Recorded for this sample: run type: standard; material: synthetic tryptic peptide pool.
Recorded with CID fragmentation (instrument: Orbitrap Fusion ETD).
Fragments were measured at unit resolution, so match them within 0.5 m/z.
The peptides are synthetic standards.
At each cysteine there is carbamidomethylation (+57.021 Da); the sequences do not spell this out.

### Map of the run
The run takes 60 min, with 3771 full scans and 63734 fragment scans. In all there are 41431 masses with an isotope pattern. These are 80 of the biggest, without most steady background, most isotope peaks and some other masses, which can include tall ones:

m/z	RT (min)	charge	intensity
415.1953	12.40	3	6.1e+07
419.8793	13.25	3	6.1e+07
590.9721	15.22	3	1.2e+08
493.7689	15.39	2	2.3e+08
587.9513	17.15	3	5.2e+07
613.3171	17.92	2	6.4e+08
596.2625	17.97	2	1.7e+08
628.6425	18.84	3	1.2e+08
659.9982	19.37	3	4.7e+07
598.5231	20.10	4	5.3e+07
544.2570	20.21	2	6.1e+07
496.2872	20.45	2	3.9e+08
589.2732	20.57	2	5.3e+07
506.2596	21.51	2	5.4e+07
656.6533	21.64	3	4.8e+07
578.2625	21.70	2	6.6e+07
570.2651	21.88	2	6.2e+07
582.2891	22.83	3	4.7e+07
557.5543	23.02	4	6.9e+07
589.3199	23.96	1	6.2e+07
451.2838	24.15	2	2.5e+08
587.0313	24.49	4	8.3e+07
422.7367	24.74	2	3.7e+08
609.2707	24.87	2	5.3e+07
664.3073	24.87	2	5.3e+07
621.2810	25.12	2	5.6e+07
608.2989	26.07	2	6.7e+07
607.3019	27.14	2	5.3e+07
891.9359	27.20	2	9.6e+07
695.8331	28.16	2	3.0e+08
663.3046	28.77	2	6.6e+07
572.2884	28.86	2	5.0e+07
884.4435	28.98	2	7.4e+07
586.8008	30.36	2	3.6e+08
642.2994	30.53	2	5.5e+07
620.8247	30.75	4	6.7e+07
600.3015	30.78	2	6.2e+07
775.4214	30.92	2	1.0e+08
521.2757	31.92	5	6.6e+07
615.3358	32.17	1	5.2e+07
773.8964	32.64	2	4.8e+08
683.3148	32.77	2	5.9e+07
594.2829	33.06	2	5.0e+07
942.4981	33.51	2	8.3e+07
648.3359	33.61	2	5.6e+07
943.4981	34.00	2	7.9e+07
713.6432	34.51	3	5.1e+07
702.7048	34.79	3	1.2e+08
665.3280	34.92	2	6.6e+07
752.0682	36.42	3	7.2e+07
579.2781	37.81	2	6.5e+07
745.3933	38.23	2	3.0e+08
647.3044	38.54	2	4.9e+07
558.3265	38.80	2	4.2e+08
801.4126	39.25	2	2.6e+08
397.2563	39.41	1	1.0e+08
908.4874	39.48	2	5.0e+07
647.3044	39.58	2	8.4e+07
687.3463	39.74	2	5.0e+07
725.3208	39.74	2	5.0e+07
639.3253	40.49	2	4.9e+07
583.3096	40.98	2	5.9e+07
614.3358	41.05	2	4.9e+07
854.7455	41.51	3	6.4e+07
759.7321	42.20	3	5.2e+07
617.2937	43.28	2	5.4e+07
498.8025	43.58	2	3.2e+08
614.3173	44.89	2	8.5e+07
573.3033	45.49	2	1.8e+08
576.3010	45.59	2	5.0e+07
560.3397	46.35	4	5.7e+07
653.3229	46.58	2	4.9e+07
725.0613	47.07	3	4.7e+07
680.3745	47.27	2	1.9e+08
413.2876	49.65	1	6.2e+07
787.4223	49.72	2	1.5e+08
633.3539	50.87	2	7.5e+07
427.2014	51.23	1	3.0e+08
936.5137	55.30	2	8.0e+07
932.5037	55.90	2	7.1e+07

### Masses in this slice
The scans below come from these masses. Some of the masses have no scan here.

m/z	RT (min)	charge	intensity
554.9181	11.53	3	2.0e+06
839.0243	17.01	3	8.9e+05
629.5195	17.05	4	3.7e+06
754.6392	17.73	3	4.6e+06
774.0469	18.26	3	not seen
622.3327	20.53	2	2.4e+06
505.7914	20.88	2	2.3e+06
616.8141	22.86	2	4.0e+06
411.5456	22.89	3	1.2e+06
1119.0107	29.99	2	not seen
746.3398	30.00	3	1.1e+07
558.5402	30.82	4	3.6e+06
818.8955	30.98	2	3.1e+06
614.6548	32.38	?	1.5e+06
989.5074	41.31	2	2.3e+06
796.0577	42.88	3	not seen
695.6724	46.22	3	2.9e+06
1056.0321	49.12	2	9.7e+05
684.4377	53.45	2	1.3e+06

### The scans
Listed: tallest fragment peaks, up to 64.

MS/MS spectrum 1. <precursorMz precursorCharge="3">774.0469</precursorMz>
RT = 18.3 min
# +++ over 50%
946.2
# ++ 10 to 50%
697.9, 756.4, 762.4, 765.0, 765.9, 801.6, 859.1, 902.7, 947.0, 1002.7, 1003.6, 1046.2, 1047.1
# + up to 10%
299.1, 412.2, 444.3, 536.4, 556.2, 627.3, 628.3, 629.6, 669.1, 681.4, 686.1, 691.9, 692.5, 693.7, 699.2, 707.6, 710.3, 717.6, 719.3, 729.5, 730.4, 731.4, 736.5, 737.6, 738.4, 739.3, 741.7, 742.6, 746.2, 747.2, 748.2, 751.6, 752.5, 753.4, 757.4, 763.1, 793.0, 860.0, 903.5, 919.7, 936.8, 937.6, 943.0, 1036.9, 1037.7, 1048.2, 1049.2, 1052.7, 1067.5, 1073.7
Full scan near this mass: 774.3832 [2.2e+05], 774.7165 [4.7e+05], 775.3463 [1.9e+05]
Potential peptides:
1) NDSLSSDQSESVRPSPPKPHR | 99%
Peak identities: {"536.4": "y9^2+", "629.6": "y11^2+", "737.6": "y13^2+", "801.6": "y14^2+", "859.1": "y15^2+", "902.7": "y16^2+", "946.2": "y17^2+", "1002.7": "y18^2+", "1046.2": "y19^2+", "697.9": "y19^3+", "719.3": "b7", "1073.7": "b20^2+", "691.9": "y19-H2O^3+", "299.1": "b3-H2O", "412.2": "b4-H2O"}

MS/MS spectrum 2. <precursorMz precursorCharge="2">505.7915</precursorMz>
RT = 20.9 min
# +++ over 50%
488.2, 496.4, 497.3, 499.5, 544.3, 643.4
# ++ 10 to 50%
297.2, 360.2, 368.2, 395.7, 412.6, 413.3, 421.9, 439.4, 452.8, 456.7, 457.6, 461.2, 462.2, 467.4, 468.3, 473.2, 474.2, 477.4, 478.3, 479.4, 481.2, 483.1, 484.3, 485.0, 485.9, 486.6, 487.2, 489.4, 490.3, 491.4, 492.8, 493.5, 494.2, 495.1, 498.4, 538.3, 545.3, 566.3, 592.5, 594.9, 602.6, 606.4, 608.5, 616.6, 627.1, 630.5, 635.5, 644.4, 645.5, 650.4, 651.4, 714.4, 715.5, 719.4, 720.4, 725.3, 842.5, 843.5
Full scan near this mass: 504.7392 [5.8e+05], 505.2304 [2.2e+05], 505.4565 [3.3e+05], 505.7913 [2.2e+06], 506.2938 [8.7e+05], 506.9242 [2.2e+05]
Potential peptides:
1) PAQAVAINAR | 99%
Peak identities: {"360.2": "y3", "473.2": "y4", "544.3": "y5", "643.4": "y6", "714.4": "y7", "842.5": "y8", "421.9": "y8^2+", "297.2": "b3", "368.2": "b4", "467.4": "b5", "538.3": "b6", "651.4": "b7", "468.3": "b5 isotope", "474.2": "y4 isotope", "545.3": "y5 isotope", "644.4": "y6 isotope", "715.5": "y7 isotope", "843.5": "y8 isotope"}

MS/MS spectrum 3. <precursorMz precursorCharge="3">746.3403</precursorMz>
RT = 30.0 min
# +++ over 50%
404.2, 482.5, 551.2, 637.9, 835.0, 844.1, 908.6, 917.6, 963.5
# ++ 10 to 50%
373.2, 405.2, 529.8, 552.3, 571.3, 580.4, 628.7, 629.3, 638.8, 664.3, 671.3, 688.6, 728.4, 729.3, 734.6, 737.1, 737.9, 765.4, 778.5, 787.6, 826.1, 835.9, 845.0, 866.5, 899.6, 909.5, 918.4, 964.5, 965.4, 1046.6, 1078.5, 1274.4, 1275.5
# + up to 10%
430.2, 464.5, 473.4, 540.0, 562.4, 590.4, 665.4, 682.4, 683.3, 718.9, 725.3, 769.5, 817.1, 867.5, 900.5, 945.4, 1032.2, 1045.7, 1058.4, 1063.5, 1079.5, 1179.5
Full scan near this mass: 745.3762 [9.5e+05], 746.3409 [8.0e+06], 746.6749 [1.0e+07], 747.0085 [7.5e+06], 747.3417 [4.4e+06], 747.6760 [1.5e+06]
Potential peptides:
1) SSPSHSTTSGETDPTTIFPCK | 99%
Peak identities: {"404.2": "y3", "551.2": "y4", "664.3": "y5", "765.4": "y6", "866.5": "y7", "963.5": "y8", "482.5": "y8^2+", "1078.5": "y9", "540.0": "y9^2+", "1179.5": "y10", "590.4": "y10^2+", "1032.2": "y19^2+", "688.6": "y19^3+", "1058.4": "b11", "529.8": "b11^2+", "580.4": "b12^2+", "1274.4": "b13", "637.9": "b13^2+", "737.1": "b15^2+", "787.6": "b16^2+", "844.1": "b17^2+", "917.6": "b18^2+", "571.3": "b12-H2O^2+", "628.7": "b13-H2O^2+", "778.5": "b16-H2O^2+", "835.0": "b17-H2O^2+", "908.6": "b18-H2O^2+", "405.2": "y3 isotope", "552.3": "y4 isotope", "665.4": "y5 isotope", "867.5": "y7 isotope", "964.5": "y8 isotope", "1079.5": "y9 isotope", "1275.5": "b13 isotope"}

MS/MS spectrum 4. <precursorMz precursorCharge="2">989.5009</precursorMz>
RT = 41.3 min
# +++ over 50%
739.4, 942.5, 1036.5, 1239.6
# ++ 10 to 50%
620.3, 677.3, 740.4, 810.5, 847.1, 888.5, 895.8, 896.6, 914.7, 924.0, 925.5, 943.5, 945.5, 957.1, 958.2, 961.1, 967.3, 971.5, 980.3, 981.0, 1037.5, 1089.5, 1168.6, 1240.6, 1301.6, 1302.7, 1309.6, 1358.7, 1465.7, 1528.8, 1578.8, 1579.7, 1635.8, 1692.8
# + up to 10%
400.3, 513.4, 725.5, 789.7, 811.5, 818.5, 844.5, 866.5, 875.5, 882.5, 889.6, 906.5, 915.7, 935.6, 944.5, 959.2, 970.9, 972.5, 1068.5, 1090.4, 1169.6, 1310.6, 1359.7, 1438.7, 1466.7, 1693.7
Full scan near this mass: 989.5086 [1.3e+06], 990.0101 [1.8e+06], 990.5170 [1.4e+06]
Potential peptides:
1) SHPQGLGPPAPEAPELGGPGL | 90%
Peak identities: {"400.3": "y5", "513.4": "y6", "739.4": "y8", "810.5": "y9", "1036.5": "y11", "1301.6": "y14", "1358.7": "y15", "1528.8": "y17", "620.3": "b6", "677.3": "b7", "942.5": "b10", "1168.6": "b12", "1239.6": "b13", "1465.7": "b15", "1578.8": "b16", "1635.8": "b17", "818.5": "b17^2+", "1692.8": "b18", "847.1": "b18^2+", "924.0": "b20^2+", "1089.5": "y12-H2O", "925.5": "b10-NH3", "980.3": "precursor-H2O^2+", "740.4": "y8 isotope", "811.5": "y9 isotope", "943.5": "b10 isotope", "1037.5": "y11 isotope", "1090.4": "y12-H2O isotope", "1169.6": "b12 isotope", "1240.6": "b13 isotope", "1302.7": "y14 isotope", "1359.7": "y15 isotope", "1466.7": "b15 isotope", "1579.7": "b16 isotope", "1693.7": "b18 isotope"}

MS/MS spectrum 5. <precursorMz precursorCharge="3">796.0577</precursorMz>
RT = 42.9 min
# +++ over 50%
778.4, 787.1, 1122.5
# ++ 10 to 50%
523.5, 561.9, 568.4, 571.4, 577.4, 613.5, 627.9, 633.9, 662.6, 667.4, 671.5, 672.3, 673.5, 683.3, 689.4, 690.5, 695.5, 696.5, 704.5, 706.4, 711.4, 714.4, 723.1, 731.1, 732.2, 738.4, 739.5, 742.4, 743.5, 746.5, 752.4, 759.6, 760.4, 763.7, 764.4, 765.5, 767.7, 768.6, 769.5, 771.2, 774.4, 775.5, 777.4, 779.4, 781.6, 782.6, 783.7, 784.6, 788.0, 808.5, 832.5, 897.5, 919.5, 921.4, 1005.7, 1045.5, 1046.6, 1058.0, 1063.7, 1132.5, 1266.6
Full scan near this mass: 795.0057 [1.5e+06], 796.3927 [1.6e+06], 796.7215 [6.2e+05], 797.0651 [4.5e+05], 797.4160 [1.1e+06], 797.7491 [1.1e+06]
Potential peptides:
1) (pyro)-QHALCVGVM(ox)KMSAEDIEKVNK | 25%
2) (pyro)-QHALCVGVMKM(ox)SAEDIEKVNK | 5%
Peak identities, taking the likeliest candidate: {"1045.5": "y9", "1132.5": "y10", "897.5": "y16^2+", "627.9": "b11^2+", "671.5": "b12^2+", "633.9": "b17^3+", "1063.7": "b19^2+", "732.2": "b7-NH3", "1046.6": "y9 isotope"}

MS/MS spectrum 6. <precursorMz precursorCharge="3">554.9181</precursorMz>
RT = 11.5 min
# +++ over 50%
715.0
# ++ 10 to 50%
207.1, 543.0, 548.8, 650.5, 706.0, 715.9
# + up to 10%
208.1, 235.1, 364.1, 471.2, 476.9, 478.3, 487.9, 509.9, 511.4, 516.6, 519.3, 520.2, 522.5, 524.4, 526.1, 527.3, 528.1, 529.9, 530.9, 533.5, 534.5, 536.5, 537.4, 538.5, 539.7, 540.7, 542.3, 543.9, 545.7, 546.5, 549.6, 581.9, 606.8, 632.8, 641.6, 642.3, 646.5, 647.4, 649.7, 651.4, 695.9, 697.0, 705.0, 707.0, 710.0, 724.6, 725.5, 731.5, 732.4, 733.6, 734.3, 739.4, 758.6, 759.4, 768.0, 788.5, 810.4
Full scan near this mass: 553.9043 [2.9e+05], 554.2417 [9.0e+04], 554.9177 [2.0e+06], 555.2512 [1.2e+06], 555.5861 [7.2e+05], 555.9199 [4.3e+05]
Potential peptides:
1) SFESEQANKDHNEK | 99%
Peak identities: {"542.3": "y9^2+", "606.8": "y10^2+", "650.5": "y11^2+", "715.0": "y12^2+", "788.5": "y13^2+", "235.1": "b2", "706.0": "y12-H2O^2+", "207.1": "a2"}

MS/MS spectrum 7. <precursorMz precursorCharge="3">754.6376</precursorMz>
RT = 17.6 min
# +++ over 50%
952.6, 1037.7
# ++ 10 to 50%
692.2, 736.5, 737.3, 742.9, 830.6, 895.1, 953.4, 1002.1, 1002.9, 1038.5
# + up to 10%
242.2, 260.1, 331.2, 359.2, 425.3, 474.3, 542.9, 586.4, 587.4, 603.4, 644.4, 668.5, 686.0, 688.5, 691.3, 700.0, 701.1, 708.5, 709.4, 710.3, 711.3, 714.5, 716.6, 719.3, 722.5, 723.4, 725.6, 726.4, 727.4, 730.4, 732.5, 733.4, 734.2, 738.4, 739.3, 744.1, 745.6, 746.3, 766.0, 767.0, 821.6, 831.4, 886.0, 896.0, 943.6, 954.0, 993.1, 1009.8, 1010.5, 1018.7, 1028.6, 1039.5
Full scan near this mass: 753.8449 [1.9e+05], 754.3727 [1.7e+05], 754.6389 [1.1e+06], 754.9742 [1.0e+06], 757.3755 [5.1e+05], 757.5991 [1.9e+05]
Potential peptides:
1) STAVDEEDEDSPSECHTPEK | 99%
Peak identities: {"586.4": "y10^2+", "708.5": "y12^2+", "766.0": "y13^2+", "830.6": "y14^2+", "952.6": "y16^2+", "1002.1": "y17^2+", "1037.7": "y18^2+", "692.2": "y18^3+", "260.1": "b3", "359.2": "b4", "603.4": "b6", "732.5": "b7", "746.3": "b14^2+", "242.2": "b3-H2O", "737.3": "b14-H2O^2+", "895.1": "y15^2+ or b16^2+"}

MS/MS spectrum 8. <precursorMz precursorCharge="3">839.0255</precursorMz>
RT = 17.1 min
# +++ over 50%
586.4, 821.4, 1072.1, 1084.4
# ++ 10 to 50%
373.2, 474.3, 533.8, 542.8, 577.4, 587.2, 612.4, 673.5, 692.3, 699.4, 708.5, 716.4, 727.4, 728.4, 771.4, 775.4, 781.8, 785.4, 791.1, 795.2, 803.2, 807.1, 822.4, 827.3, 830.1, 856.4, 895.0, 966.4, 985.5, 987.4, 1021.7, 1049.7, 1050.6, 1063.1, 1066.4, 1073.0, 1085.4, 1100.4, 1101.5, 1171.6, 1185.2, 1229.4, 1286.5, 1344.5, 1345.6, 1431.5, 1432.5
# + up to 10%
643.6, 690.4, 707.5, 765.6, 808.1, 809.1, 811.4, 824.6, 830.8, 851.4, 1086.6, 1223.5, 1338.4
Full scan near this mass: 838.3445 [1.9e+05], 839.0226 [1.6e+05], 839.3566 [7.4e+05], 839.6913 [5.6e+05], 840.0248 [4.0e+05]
Relative to scan 7, this peptide measures about 253.16 Da heavier. Shared peaks include scan 7's y10^2+ and y12^2+. Shifted by that mass: that scan's b4 to 612.4 (b6 here), b6 to 856.4 (b8 here), b7 to 985.5 (b9 here).
Potential peptides:
1) RPSTAVDEEDEDSPSECHTPEK | 99%
Peak identities: {"373.2": "y3", "474.3": "y4", "771.4": "y6", "987.4": "y8", "1084.4": "y9", "542.8": "y9^2+", "1171.6": "y10", "586.4": "y10^2+", "1286.5": "y11", "643.6": "y11^2+", "708.5": "y12^2+", "830.1": "y14^2+", "895.0": "y15^2+", "612.4": "b6", "727.4": "b7", "856.4": "b8", "985.5": "b9", "1100.4": "b10", "1229.4": "b11", "1344.5": "b12", "1431.5": "b13", "716.4": "b13^2+", "1021.7": "b18^2+", "1072.1": "b19^2+", "1185.2": "b21^2+", "821.4": "y14-H2O^2+", "1063.1": "b19-H2O^2+", "699.4": "a7 or y12-H2O^2+", "728.4": "b7 isotope", "1085.4": "y9 isotope", "1101.5": "b10 isotope", "1345.6": "b12 isotope", "1432.5": "b13 isotope"}

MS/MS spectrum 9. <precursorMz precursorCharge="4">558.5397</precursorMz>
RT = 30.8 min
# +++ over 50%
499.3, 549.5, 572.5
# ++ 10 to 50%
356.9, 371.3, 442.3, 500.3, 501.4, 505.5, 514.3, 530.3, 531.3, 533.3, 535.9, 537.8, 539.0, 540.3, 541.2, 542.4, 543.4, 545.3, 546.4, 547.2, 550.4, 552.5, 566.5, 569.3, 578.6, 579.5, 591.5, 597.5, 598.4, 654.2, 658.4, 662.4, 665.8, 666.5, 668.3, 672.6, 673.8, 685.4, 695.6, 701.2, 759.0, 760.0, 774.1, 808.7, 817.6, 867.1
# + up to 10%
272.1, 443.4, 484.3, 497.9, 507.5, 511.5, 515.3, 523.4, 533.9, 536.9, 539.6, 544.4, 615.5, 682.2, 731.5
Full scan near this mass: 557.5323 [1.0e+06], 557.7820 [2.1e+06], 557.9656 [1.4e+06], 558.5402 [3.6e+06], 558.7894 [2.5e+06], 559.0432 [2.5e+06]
Potential peptides:
1) VHYNPTSTKHFSFSVGAVPR | 99%
Peak identities: {"272.1": "y2", "371.3": "y3", "442.3": "y4", "499.3": "y5", "598.4": "y6", "685.4": "y7", "533.9": "y10^2+", "666.5": "y12^2+", "514.3": "b4", "356.9": "b6^2+", "774.1": "b13^2+", "817.6": "b14^2+", "545.3": "b14^3+", "867.1": "b15^2+", "578.6": "b15^3+", "500.3": "y5 isotope"}

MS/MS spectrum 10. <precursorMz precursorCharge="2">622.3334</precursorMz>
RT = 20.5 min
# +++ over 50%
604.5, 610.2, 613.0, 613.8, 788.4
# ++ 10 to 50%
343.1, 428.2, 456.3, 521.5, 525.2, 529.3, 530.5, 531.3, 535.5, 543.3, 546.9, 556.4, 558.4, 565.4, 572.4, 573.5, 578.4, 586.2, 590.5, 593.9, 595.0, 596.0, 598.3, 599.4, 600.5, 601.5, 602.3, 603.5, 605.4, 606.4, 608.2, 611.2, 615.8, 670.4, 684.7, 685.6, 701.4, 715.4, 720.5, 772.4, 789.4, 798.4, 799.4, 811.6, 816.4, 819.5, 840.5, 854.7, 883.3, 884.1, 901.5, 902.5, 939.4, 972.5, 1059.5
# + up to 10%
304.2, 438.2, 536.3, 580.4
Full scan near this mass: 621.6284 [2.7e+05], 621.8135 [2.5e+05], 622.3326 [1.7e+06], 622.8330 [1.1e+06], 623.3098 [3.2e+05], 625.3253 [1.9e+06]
Potential peptides:
1) PSSAISTATPSPK | 99%
Peak identities: {"428.2": "y4", "529.3": "y5", "600.5": "y6", "701.4": "y7", "788.4": "y8", "901.5": "y9", "972.5": "y10", "1059.5": "y11", "343.1": "b4", "456.3": "b5", "543.3": "b6", "715.4": "b8", "816.4": "b9", "438.2": "b5-H2O", "525.2": "b6-H2O", "798.4": "b9-H2O", "613.0": "precursor-H2O^2+", "601.5": "y6 isotope", "789.4": "y8 isotope", "902.5": "y9 isotope"}

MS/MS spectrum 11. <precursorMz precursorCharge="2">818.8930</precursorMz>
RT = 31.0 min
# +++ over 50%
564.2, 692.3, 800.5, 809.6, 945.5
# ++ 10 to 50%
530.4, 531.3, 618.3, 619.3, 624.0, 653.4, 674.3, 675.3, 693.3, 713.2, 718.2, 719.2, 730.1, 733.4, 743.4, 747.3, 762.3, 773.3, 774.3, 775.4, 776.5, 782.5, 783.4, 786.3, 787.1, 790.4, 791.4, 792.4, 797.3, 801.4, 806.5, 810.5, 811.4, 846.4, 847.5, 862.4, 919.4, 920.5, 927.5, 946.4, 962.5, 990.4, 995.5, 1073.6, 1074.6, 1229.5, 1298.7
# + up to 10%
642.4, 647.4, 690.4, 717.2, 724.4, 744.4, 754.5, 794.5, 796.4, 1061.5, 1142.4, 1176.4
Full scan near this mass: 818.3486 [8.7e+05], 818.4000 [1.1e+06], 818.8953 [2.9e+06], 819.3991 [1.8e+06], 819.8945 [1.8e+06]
Potential peptides:
1) YVVVDAAGAVKPQCC | 99%
Peak identities: {"564.2": "y4", "692.3": "y5", "791.4": "y6", "862.4": "y7", "919.4": "y8", "990.4": "y9", "1061.5": "y10", "1176.4": "y11", "647.4": "b6", "846.4": "b9", "945.5": "b10", "1073.6": "b11", "1298.7": "b13", "674.3": "y5-H2O", "773.3": "y6-H2O", "774.3": "y6-NH3", "927.5": "b10-H2O", "809.6": "precursor-H2O^2+", "693.3": "y5 isotope", "792.4": "y6 isotope", "847.5": "b9 isotope", "920.5": "y8 isotope", "946.4": "b10 isotope", "1074.6": "b11 isotope"}

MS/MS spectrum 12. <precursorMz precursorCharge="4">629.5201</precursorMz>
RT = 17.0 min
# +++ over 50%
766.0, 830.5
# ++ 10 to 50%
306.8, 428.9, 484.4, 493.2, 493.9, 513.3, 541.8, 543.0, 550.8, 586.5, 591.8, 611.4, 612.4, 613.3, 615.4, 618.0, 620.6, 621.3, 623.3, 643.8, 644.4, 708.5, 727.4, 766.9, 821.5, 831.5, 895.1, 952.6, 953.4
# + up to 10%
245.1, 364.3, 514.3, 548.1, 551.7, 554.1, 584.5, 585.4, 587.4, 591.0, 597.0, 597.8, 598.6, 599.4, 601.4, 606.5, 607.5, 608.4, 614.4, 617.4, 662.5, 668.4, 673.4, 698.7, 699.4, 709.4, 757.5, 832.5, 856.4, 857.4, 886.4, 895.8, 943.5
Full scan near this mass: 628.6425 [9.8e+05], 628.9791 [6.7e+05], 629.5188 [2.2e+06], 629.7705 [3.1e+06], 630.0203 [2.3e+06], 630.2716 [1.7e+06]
Same neutral mass as scan 8, at another charge and at about the same time. Recurring here: that scan's b7, b8, y9^2+, y10^2+, y11^2+, y12^2+, y14^2+ and y15^2+.
Potential peptides:
1) RPSTAVDEEDEDSPSECHTPEK | 99%
Peak identities: {"611.4": "y5", "543.0": "y9^2+", "586.5": "y10^2+", "643.8": "y11^2+", "708.5": "y12^2+", "766.0": "y13^2+", "830.5": "y14^2+", "554.1": "y14^3+", "895.1": "y15^2+", "952.6": "y16^2+", "668.4": "y17^3+", "513.3": "b5", "612.4": "b6", "306.8": "b6^2+", "727.4": "b7", "364.3": "b7^2+", "856.4": "b8", "428.9": "b8^2+", "493.2": "b9^2+", "550.8": "b10^2+", "615.4": "b11^2+", "606.5": "b11-H2O^2+", "514.3": "b5 isotope", "613.3": "b6 isotope"}

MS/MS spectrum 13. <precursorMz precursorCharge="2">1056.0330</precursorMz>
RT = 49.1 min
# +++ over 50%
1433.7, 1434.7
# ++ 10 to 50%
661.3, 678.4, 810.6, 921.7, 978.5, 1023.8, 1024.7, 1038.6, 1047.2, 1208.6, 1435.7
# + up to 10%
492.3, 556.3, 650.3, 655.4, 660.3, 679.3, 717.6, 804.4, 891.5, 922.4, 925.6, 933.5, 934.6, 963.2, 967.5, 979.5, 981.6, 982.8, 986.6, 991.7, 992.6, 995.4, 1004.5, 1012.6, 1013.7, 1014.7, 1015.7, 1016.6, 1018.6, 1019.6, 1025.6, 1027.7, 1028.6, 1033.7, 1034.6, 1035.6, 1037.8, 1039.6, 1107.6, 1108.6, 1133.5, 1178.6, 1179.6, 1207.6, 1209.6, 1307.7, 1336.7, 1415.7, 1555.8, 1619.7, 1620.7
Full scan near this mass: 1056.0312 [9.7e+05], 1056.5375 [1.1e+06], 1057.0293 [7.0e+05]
Potential peptides:
1) TNLYWPGTAEPLLVSSPEH | 90%
Peak identities: {"556.3": "y5", "655.4": "y6", "978.5": "y9", "1107.6": "y10", "1178.6": "y11", "1336.7": "y13", "1433.7": "y14", "717.6": "y14^2+", "1619.7": "y15", "810.6": "y15^2+", "492.3": "b4", "678.4": "b5", "933.5": "b8", "1004.5": "b9", "1133.5": "b10", "1555.8": "b14", "1415.7": "y14-H2O", "660.3": "b5-H2O", "661.3": "b5-NH3", "986.6": "b9-H2O", "650.3": "a5", "804.4": "a7", "1047.2": "precursor-H2O^2+", "679.3": "b5 isotope", "979.5": "y9 isotope", "1108.6": "y10 isotope", "1179.6": "y11 isotope", "1434.7": "y14 isotope", "1620.7": "y15 isotope"}

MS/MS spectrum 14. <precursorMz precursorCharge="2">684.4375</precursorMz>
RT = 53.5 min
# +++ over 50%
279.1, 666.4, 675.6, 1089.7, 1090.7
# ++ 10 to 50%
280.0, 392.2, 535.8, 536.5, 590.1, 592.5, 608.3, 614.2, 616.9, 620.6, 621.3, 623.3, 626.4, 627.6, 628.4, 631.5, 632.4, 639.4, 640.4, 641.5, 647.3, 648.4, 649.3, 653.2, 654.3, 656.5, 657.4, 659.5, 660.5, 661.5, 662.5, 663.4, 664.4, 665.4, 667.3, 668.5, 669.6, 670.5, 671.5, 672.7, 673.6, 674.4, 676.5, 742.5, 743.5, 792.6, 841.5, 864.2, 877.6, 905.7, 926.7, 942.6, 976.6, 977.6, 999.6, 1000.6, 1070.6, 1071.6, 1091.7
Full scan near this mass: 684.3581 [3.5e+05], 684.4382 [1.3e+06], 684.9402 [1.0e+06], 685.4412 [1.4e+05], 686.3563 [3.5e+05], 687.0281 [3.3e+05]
Potential peptides:
1) LAIPAAKLVVLPY | 99%
Peak identities: {"279.1": "y2", "392.2": "y3", "1070.6": "y10", "535.8": "y10^2+", "592.5": "y11^2+", "877.6": "b9", "976.6": "b10", "1089.7": "b11", "675.6": "precursor-H2O^2+", "1071.6": "y10 isotope", "1090.7": "b11 isotope"}

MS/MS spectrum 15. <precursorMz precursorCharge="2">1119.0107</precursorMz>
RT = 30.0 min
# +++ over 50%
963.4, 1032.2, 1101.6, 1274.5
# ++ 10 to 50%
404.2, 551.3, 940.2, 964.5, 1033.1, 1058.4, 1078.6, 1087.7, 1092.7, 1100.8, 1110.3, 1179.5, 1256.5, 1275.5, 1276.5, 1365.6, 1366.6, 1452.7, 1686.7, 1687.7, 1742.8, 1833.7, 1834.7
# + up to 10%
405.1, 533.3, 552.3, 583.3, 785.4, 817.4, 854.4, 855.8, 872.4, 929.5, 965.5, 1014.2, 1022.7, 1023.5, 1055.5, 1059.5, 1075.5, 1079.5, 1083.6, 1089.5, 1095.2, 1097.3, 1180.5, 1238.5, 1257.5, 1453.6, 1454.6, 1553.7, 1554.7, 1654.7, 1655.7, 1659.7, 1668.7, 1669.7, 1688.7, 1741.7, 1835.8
Same neutral mass as scan 3, in a different charge state and at about the same time. Shared peaks include that scan's b11, b13, y3, y4, y8, y9, y10 and y19^2+.
Potential peptides:
1) SSPSHSTTSGETDPTTIFPCK | 99%
Peak identities: {"404.2": "y3", "551.3": "y4", "963.4": "y8", "1078.6": "y9", "1179.5": "y10", "1365.6": "y12", "1452.7": "y13", "1553.7": "y14", "1654.7": "y15", "1741.7": "y16", "940.2": "y17^2+", "1032.2": "y19^2+", "1075.5": "y20^2+", "583.3": "b6", "785.4": "b8", "872.4": "b9", "929.5": "b10", "1058.4": "b11", "1274.5": "b13", "1686.7": "b17", "1833.7": "b18", "533.3": "y4-H2O", "854.4": "b9-H2O", "1256.5": "b13-H2O", "1668.7": "b17-H2O", "1110.3": "precursor-H2O^2+", "405.1": "y3 isotope", "552.3": "y4 isotope", "964.5": "y8 isotope", "1059.5": "b11 isotope", "1079.5": "y9 isotope", "1180.5": "y10 isotope", "1275.5": "b13 isotope", "1366.6": "y12 isotope", "1453.6": "y13 isotope", "1554.7": "y14 isotope", "1655.7": "y15 isotope", "1669.7": "b17-H2O isotope", "1687.7": "b17 isotope", "1742.8": "y16 isotope", "1834.7": "b18 isotope"}

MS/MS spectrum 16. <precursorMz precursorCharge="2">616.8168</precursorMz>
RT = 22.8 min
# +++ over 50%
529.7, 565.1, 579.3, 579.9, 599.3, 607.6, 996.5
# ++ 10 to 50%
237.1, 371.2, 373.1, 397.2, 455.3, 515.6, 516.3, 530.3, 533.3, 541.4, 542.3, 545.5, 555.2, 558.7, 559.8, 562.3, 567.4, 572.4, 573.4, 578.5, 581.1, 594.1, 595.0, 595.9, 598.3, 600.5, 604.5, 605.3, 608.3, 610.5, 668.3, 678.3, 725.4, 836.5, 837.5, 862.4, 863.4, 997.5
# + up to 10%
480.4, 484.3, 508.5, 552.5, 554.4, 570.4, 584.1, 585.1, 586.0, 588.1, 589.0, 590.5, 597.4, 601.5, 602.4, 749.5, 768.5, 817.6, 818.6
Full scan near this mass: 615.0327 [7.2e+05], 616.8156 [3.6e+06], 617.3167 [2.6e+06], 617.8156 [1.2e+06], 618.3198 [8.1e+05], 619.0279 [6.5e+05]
Potential peptides:
1) VHCSALGHPVVG | 99%
Peak identities: {"371.2": "y4", "508.5": "y5", "565.1": "y6", "678.3": "y7", "749.5": "y8", "836.5": "y9", "996.5": "y10", "567.4": "y11^2+", "237.1": "b2", "397.2": "b3", "484.3": "b4", "555.2": "b5", "668.3": "b6", "725.4": "b7", "862.4": "b8", "529.7": "b10^2+", "579.3": "b11^2+", "570.4": "b11-H2O^2+", "607.6": "precursor-H2O^2+", "837.5": "y9 isotope", "863.4": "b8 isotope", "997.5": "y10 isotope"}

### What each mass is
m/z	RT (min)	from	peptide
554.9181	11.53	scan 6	SFESEQANKDHNEK
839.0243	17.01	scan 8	RPSTAVDEEDEDSPSECHTPEK
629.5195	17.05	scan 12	RPSTAVDEEDEDSPSECHTPEK
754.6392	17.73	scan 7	STAVDEEDEDSPSECHTPEK
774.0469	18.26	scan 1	NDSLSSDQSESVRPSPPKPHR
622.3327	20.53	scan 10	PSSAISTATPSPK
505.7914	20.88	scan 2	PAQAVAINAR
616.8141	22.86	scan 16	VHCSALGHPVVG
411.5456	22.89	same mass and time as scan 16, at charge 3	VHCSALGHPVVG
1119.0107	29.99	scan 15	SSPSHSTTSGETDPTTIFPCK
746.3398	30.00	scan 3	SSPSHSTTSGETDPTTIFPCK
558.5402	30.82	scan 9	VHYNPTSTKHFSFSVGAVPR
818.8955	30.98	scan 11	YVVVDAAGAVKPQCC
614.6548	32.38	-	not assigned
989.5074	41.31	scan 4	SHPQGLGPPAPEAPELGGPGL
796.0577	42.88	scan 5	(pyro)-QHALCVGVM(ox)KMSAEDIEKVNK (only a guess)
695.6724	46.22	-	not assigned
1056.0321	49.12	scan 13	TNLYWPGTAEPLLVSSPEH
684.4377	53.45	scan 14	LAIPAAKLVVLPY